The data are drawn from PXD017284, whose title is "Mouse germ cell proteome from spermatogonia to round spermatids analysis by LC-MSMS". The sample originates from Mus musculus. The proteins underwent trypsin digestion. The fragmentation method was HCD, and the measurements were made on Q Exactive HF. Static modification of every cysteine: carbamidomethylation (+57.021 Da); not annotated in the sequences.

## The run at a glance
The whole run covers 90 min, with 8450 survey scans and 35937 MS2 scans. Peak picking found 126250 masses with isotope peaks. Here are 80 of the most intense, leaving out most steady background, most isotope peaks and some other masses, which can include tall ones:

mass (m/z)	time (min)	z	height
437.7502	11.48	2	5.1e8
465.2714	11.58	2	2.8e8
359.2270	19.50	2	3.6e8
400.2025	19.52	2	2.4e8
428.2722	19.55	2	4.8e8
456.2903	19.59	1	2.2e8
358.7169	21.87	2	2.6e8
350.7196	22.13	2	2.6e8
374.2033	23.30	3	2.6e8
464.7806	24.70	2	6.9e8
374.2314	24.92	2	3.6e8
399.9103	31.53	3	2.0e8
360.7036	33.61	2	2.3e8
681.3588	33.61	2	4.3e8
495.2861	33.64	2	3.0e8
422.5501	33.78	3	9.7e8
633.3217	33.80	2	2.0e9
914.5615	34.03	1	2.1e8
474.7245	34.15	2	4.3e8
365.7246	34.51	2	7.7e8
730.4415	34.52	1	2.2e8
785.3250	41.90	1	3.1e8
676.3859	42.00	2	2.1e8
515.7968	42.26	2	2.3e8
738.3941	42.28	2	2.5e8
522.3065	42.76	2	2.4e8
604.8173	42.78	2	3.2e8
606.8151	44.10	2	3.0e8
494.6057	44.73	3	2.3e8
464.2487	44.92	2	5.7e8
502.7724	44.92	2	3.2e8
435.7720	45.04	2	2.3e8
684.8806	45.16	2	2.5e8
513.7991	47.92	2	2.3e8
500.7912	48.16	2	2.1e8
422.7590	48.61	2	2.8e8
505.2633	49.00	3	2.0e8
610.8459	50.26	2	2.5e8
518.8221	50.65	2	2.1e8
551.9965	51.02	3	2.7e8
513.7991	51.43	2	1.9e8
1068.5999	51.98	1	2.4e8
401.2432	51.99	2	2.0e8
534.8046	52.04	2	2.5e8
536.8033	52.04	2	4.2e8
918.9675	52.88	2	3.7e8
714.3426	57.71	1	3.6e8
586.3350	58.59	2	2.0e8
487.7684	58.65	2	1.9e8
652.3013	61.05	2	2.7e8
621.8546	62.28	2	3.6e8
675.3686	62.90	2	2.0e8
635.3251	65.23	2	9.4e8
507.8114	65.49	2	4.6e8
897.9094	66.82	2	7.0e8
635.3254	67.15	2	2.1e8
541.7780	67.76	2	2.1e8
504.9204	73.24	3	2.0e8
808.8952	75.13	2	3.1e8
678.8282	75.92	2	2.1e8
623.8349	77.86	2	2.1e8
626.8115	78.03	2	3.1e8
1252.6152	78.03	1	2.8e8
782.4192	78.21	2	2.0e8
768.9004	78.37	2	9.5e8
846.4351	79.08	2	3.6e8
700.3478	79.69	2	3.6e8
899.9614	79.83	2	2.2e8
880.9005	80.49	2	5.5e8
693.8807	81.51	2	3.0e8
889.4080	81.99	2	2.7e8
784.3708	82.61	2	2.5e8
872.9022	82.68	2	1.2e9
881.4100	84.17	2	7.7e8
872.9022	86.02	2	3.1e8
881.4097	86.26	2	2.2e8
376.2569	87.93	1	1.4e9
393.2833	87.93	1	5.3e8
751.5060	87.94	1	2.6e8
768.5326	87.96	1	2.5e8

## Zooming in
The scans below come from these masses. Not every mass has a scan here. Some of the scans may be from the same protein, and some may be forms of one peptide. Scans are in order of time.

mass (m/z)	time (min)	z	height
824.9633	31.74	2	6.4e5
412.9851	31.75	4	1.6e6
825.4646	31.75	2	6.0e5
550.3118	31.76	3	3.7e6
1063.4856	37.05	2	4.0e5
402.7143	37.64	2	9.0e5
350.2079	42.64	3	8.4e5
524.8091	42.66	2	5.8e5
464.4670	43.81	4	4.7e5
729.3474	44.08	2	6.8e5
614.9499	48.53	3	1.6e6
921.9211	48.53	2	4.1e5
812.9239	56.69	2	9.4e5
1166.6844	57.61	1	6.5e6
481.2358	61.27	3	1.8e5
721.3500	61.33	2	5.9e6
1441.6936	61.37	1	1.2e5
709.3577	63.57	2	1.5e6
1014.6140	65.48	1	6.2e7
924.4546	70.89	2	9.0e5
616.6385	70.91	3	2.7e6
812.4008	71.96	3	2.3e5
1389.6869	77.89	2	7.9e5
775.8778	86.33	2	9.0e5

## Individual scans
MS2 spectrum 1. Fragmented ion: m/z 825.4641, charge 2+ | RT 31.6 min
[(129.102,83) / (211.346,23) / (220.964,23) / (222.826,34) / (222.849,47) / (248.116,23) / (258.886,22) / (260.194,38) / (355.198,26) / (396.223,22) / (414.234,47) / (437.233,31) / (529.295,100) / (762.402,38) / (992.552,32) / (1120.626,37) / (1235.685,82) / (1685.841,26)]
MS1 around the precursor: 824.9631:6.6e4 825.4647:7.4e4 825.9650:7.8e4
Assignments: 260.194 [y2], 529.295 [y5], 1235.685 [y12], 414.234 [b4], 992.552 [b10], 1120.626 [b11], 129.102 [y1-18], 396.223 [b4-18]
Candidate sequences:
- KGVEPSPSPIKPGDIK with an M+1 precursor | 0.90

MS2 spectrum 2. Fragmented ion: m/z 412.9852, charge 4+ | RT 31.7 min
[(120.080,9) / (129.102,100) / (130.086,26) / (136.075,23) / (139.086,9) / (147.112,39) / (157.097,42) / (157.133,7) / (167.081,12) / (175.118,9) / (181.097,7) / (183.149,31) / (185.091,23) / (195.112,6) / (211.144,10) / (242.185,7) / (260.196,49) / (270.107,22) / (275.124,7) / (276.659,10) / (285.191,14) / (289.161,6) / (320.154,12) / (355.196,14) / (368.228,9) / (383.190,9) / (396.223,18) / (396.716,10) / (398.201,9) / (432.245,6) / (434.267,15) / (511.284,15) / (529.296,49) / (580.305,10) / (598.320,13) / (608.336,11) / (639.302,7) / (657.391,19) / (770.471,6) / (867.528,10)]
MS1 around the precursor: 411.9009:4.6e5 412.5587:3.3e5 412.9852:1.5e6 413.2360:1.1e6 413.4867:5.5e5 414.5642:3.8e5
Assignments: 147.112 [y1], 260.196 [y2], 432.245 [y4], 529.296 [y5], 657.391 [y6], 770.471 [y7], 867.528 [y8], 434.267 [y8^2+], 285.191 [b3], 511.284 [b5], 598.320 [b6], 129.102 [y1-18], 130.086 [y1-17], 242.185 [y2-18], 396.223 [b4-18], 580.305 [b6-18], 383.190 [b8-17^2+], 157.097 [int(GV)], 167.081 [int(PS-18)], 183.149 [int(PI-28)], 185.091 [int(PS)], 211.144 [int(PI)], 270.107 [int(PGD)], 398.201 [int(KPGD)], 608.336 [int(PIKPGD)]
Candidate sequences:
- KGVEPSPSPIKPGDIK | 0.99

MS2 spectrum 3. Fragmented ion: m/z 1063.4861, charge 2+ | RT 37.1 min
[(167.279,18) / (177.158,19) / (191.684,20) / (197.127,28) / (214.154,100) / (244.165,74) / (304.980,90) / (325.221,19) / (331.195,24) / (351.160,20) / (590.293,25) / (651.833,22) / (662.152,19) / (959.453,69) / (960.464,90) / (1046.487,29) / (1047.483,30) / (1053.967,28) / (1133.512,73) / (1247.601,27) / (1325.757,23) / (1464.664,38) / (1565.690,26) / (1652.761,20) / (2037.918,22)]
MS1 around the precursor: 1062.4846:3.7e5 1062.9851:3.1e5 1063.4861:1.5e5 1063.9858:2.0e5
Assignments: 244.165 [y2], 331.195 [y3], 590.293 [y5], 959.453 [y9], 1046.487 [y10], 1133.512 [y11], 214.154 [a2], 1053.967 [precursor-17^2+], 960.464 [y9 13C], 1047.483 [y10 13C]
Candidate sequences:
- QISGSSTGCLSSPNASMQSPK with an M+2 precursor | 0.90

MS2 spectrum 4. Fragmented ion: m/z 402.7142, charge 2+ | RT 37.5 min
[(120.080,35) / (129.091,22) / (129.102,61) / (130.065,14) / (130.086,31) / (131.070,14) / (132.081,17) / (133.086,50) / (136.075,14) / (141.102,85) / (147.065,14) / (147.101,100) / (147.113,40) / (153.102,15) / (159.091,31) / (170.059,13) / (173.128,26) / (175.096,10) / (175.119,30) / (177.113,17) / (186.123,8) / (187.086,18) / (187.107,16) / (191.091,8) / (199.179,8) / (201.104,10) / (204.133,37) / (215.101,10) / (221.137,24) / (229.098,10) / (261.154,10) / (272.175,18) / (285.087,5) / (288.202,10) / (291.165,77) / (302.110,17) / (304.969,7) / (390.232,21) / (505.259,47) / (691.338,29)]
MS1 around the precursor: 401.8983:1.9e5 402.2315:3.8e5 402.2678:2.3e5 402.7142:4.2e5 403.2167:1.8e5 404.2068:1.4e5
Assignments: 147.113 [y1], 204.133 [y2], 291.165 [y3], 390.232 [y4], 505.259 [y5], 691.338 [y6], 129.102 [y1-18], 130.086 [y1-17], 186.123 [y2-18], 187.107 [y2-17], 272.175 [a2], 159.091 [imm W]
Candidate sequences:
- LWDVSGK | 0.99

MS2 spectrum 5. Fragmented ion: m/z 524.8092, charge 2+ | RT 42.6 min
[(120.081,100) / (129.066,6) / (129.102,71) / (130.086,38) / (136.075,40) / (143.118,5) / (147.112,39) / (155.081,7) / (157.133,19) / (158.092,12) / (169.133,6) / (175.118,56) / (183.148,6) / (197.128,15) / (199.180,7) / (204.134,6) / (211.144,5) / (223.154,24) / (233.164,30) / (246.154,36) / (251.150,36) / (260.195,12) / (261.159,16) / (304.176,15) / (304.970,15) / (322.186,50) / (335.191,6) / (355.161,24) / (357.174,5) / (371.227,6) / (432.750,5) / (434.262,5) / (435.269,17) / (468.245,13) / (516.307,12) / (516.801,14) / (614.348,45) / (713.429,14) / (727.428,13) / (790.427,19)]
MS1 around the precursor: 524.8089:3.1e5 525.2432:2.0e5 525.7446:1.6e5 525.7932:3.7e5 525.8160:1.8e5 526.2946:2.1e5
Assignments: 147.112 [y1], 260.195 [y2], 614.348 [y5], 727.428 [y6], 432.750 [y7^2+], 322.186 [b3], 435.269 [b4], 129.102 [y1-18], 130.086 [y1-17], 371.227 [y3-17], 304.176 [b3-18], 157.133 [a2], 355.161 [int(PEQ)], 468.245 [int(LPEQ)]
Candidate sequences:
- AIHLPEQLK | 0.99

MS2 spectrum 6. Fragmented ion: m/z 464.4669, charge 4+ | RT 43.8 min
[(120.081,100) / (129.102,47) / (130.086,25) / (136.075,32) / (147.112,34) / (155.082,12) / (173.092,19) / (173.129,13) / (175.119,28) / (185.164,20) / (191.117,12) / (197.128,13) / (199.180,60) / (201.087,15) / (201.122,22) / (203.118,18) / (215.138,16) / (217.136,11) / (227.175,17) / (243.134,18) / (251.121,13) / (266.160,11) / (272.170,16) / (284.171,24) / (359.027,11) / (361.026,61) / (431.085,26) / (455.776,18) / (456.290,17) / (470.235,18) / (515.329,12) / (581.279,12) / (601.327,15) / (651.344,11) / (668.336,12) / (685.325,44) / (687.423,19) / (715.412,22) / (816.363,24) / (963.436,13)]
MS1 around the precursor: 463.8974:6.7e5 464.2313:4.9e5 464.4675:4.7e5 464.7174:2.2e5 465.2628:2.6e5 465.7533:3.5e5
Assignments: 147.112 [y1], 668.336 [y6], 581.279 [y10^2+], 129.102 [y1-18], 130.086 [y1-17], 120.081 [imm F]
Candidate sequences:
- MKGETM[Oxidation]DLQHGSVFMK | 0.45
- M[Oxidation]KGETMDLQHGSVFMK | 0.10
- none of these | 0.45
Looks chimeric with: IIEAFMSQGEHK [z=3] - 227.175 [b2], 284.171 [y2], 470.235 [y4], 685.325 [y6], 816.363 [y7], 963.436 [y8]

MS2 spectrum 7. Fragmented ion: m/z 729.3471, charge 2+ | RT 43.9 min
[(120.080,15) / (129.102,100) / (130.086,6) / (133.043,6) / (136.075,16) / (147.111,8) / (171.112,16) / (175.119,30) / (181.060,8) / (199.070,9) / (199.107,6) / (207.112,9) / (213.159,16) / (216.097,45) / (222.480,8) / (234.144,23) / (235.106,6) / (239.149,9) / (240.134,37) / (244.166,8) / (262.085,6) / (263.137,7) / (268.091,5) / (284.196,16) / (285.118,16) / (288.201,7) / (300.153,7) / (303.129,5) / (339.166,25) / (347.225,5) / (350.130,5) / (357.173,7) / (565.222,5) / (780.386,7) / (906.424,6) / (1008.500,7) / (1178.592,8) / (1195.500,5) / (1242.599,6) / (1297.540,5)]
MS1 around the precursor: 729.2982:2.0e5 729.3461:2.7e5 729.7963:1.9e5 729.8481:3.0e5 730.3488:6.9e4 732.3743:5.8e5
Assignments: 147.111 [y1], 234.144 [y2], 347.225 [y3], 780.386 [y7], 1008.500 [y9], 1242.599 [y11], 216.097 [b2], 303.129 [b3], 565.222 [b5], 129.102 [y1-18], 130.086 [y1-17], 1178.592 [y11-64], 199.070 [b2-17], 285.118 [b3-18], 350.130 [int(SFD)], 120.080 [imm F]
Candidate sequences:
- SQSFDIM[Oxidation]QSAISK | 0.99

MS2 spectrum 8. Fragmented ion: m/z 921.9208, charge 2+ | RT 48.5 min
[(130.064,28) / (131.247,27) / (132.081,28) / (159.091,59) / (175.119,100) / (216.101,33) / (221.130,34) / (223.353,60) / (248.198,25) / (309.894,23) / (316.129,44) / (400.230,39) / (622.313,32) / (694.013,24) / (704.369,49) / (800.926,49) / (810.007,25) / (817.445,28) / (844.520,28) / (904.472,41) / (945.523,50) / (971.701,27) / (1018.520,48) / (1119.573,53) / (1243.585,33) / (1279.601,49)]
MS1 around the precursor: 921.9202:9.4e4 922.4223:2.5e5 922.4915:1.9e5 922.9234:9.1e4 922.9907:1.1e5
Assignments: 175.119 [y1], 704.369 [y6], 817.445 [y7], 904.472 [y8], 1018.520 [y9], 1119.573 [y10], 1279.601 [y11], 316.129 [b2], 400.230 [y3-17], 159.091 [imm W]
Candidate sequences:
- WETFCTNSLGETNKR | 0.99

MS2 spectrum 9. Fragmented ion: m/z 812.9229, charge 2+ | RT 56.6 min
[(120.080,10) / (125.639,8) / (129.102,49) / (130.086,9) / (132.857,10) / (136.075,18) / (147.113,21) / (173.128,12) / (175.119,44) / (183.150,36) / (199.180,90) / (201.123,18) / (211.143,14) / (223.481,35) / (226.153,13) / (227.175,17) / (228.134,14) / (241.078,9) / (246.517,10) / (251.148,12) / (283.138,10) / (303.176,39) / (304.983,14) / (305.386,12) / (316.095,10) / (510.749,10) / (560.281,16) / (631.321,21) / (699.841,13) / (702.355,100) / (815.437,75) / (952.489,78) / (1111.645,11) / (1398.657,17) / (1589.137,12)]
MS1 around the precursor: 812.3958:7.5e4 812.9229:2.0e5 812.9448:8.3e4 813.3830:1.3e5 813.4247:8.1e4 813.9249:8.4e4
Assignments: 175.119 [y1], 303.176 [y2], 631.321 [y5], 702.355 [y6], 815.437 [y7], 952.489 [y8], 1398.657 [y12], 699.841 [y12^2+], 227.175 [b2], 560.281 [b5], 199.180 [a2], 173.128 [int(SL-28)], 201.123 [int(SL)], 251.148 [int(LH)]
Candidate sequences:
- LIMDSLHIAAQEQR | 0.99

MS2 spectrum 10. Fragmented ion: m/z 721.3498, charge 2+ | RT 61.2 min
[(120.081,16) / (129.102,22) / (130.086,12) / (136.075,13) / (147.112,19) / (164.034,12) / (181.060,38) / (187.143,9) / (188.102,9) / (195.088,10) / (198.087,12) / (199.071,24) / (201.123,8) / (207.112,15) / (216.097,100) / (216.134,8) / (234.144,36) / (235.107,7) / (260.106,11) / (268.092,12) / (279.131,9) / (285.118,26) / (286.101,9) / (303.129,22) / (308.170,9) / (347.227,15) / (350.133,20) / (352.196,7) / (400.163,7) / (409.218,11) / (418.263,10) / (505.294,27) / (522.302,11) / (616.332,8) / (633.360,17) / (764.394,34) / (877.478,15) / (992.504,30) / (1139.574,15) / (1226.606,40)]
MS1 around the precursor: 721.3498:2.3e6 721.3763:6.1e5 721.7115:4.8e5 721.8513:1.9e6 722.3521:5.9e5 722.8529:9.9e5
Relative to scan 7, the neutral mass is about 15.99 Da lighter. Recurring here: that scan's b2, b3, y1, y2 and y3. Shifted by that mass: scan 7's y7 to 764.394, y9 to 992.504, y11 to 1226.606.
Assignments: 147.112 [y1], 234.144 [y2], 347.227 [y3], 418.263 [y4], 505.294 [y5], 633.360 [y6], 764.394 [y7], 877.478 [y8], 992.504 [y9], 1139.574 [y10], 1226.606 [y11], 216.097 [b2], 303.129 [b3], 129.102 [y1-18], 130.086 [y1-17], 216.134 [y2-18], 616.332 [y6-17], 198.087 [b2-18], 199.071 [b2-17], 285.118 [b3-18], 286.101 [b3-17], 188.102 [a2], 201.123 [int(IS)], 207.112 [int(SF-28)], 235.107 [int(SF)], 260.106 [int(MQ)], 350.133 [int(SFD)], 120.081 [imm F]
Candidate sequences:
- SQSFDIMQSAISK | 0.99

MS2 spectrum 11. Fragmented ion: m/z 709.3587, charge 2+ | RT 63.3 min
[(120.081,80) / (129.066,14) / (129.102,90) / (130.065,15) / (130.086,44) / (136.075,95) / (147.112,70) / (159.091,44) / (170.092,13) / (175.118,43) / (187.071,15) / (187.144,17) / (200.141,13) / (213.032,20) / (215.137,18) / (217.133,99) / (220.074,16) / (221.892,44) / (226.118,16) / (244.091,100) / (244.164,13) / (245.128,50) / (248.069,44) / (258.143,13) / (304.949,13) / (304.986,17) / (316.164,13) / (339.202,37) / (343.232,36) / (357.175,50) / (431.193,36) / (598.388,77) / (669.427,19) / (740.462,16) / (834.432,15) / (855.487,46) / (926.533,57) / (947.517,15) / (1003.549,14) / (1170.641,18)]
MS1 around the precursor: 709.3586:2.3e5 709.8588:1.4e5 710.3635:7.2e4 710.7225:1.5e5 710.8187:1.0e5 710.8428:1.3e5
Assignments: 147.112 [y1], 598.388 [y5], 669.427 [y6], 740.462 [y7], 855.487 [y8], 926.533 [y9], 1170.641 [y11], 248.069 [b2], 129.102 [y1-18], 130.086 [y1-17], 220.074 [a2], 316.164 [int(PFA)], 339.202 [int(PLQ)], 431.193 [int(PFAD)], 120.081 [imm F]
Candidate sequences:
- SCPFADAAPLQLK | 0.99

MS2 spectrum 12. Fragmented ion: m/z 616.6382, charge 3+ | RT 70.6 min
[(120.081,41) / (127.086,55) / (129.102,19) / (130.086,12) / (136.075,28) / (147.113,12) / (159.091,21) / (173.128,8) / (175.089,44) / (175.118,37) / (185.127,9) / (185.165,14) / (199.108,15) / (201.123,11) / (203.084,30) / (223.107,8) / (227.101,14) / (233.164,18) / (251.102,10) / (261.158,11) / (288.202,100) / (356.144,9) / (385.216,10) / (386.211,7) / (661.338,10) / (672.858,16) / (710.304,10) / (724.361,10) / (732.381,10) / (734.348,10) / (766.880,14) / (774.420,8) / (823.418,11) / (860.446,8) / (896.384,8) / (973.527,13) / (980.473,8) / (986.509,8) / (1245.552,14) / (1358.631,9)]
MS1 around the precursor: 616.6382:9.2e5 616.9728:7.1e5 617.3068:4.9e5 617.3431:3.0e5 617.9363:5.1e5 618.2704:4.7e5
Assignments: 175.118 [y1], 288.202 [y2], 386.211 [y6^2+], 766.880 [y12^2+], 823.418 [y13^2+], 203.084 [b2], 385.216 [y3-18], 980.473 [y8-17], 175.089 [a2], 173.128 [int(LS-28)], 199.108 [int(PE-28)], 201.123 [int(LS)], 223.107 [int(SY-28)], 227.101 [int(PE)], 251.102 [int(SY)], 710.304 [int(PEDRPD)], 136.075 [imm Y], 159.091 [imm W]
Candidate sequences:
- AMLSYVWPEDRPDLR | 0.90

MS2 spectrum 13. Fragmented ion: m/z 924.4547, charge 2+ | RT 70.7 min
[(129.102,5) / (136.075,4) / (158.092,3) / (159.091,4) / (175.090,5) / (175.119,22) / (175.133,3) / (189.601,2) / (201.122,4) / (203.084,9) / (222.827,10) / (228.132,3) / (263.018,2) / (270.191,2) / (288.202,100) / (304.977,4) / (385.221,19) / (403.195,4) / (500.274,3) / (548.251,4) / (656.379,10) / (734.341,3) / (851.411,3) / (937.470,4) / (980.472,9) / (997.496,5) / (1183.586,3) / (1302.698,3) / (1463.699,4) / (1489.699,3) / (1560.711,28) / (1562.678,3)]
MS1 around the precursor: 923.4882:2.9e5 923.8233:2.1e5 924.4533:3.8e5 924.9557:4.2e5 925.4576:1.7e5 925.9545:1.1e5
Same neutral mass as scan 12, at another charge and at about the same time. Recurring here: scan 12's b2, y1 and y2.
Assignments: 175.119 [y1], 288.202 [y2], 500.274 [y4], 656.379 [y5], 997.496 [y8], 1183.586 [y9], 203.084 [b2], 403.195 [b4], 851.411 [b7], 1560.711 [b13], 158.092 [y1-17], 270.191 [y2-18], 385.221 [y3-18], 980.472 [y8-17], 548.251 [b5-18], 175.090 [a2], 201.122 [int(LS)], 136.075 [imm Y], 159.091 [imm W]
Candidate sequences:
- AMLSYVWPEDRPDLR | 0.99

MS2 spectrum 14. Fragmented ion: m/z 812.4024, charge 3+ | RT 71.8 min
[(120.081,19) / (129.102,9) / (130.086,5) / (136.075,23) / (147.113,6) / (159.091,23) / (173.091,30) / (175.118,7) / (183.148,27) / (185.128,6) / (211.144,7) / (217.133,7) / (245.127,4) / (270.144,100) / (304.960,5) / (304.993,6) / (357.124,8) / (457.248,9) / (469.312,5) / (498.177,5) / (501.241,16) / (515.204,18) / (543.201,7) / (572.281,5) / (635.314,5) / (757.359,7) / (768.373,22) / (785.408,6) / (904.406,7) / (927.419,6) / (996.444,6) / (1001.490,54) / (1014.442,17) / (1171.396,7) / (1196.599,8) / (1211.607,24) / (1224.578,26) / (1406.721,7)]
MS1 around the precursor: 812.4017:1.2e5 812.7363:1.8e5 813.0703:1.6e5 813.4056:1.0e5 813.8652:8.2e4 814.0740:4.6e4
Assignments: 175.118 [y1], 457.248 [y4], 572.281 [y5], 757.359 [y7], 1001.490 [y9], 501.241 [y9^2+], 1211.607 [y11], 635.314 [b5], 927.419 [b7], 1014.442 [b8], 1224.578 [b10], 120.081 [b2-17^2+], 996.444 [b8-18], 183.148 [int(PL-28)], 211.144 [int(PL)], 217.133 [int(PF-28)], 245.127 [int(PF)], 136.075 [imm Y]
Candidate sequences:
- RVYESYESPLPIPFGQDQGPR | 0.90

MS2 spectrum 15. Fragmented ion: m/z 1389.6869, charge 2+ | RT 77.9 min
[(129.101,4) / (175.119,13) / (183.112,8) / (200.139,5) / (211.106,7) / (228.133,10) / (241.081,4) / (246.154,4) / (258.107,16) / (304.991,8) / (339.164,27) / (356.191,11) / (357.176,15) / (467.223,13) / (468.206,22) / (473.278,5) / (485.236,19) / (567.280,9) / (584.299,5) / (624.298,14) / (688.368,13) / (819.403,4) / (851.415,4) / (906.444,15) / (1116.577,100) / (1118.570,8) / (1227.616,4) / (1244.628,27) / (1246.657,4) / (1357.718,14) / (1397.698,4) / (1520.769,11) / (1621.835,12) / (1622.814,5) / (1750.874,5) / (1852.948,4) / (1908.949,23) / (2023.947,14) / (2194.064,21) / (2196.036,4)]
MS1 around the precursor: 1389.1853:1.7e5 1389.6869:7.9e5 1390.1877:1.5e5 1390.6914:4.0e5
Assignments: 175.119 [y1], 246.154 [y2], 473.278 [y4], 688.368 [y6], 819.403 [y7], 906.444 [y8], 1116.577 [y10], 1244.628 [y11], 1357.718 [y12], 1520.769 [y13], 1621.835 [y14], 1750.874 [y15], 1908.949 [y17], 2023.947 [y18], 2194.064 [y20], 228.133 [b2], 356.191 [b3], 485.236 [b4], 584.299 [b5], 1227.616 [y11-17], 211.106 [b2-17], 339.164 [b3-17], 467.223 [b4-18], 468.206 [b4-17], 567.280 [b5-17], 624.298 [b6-17], 851.415 [b8-18], 200.139 [a2], 258.107 [int(QE)], 357.176 [int(VQE)]
Candidate sequences:
- QVQEVGLDGTETYLQPLSMSQNLAR with an M+1 precursor | 0.99

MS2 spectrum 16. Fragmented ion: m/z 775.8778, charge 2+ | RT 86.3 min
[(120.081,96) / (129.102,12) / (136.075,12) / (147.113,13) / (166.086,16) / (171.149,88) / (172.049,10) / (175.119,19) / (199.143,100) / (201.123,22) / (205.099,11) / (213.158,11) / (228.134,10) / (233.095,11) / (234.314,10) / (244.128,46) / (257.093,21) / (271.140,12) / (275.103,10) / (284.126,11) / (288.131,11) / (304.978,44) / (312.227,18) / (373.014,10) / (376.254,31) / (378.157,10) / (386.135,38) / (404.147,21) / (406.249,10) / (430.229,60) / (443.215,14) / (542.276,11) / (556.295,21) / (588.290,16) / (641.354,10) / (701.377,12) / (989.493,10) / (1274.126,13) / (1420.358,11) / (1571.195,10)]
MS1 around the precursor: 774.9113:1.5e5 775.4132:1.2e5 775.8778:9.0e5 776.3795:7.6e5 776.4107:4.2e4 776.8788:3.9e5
Assignments: 147.113 [y1], 430.229 [y4], 588.290 [y6], 701.377 [y7], 275.103 [b2], 404.147 [b3], 129.102 [y1-18], 257.093 [b2-18], 386.135 [b3-18], 120.081 [imm F]
Candidate sequences:
- [Acetyl]-MTEFWLISAPGEK | 0.99

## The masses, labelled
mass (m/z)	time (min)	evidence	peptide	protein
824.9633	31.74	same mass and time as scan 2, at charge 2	KGVEPSPSPIKPGDIK	Ufd1
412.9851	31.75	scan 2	KGVEPSPSPIKPGDIK	Ufd1
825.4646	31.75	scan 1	KGVEPSPSPIKPGDIK with an M+1 precursor	Ufd1
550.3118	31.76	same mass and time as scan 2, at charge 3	KGVEPSPSPIKPGDIK	Ufd1
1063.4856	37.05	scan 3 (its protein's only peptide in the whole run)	QISGSSTGCLSSPNASMQSPK with an M+2 precursor	Ivns1abp (rests on one peptide)
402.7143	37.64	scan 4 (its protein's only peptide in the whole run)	LWDVSGK	Wdr53 (rests on one peptide)
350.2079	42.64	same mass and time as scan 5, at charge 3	AIHLPEQLK	Tex10
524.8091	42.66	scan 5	AIHLPEQLK	Tex10
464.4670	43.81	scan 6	MKGETM[Oxidation]DLQHGSVFMK (only a guess)	Ldhal6b, if the peptide is right
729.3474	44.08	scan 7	SQSFDIM[Oxidation]QSAISK	Tex10
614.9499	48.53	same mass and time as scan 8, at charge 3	WETFCTNSLGETNKR	Ppp6r3
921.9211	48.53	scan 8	WETFCTNSLGETNKR	Ppp6r3
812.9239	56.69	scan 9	LIMDSLHIAAQEQR	Mfn2
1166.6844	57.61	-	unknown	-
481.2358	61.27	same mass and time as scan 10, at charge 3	SQSFDIMQSAISK	Tex10
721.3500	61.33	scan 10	SQSFDIMQSAISK	Tex10
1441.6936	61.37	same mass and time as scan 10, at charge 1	SQSFDIMQSAISK	Tex10
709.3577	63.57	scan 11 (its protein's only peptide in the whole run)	SCPFADAAPLQLK	Siva1 (rests on one peptide)
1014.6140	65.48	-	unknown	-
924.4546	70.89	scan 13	AMLSYVWPEDRPDLR	Abcb7
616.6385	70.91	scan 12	AMLSYVWPEDRPDLR	Abcb7
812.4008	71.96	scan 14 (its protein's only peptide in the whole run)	RVYESYESPLPIPFGQDQGPR	Tsen2 (rests on one peptide)
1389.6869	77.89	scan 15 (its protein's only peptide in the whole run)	QVQEVGLDGTETYLQPLSMSQNLAR with an M+1 precursor	Med17 (rests on one peptide)
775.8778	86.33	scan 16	[Acetyl]-MTEFWLISAPGEK	Atp6v1c1

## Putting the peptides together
- Scans 5, 7 and 10: 2 peptides of Testis-expressed protein 10 (Tex10, Q3URQ0). These scans cover residues 37-45 and 746-758 of its 928 residues.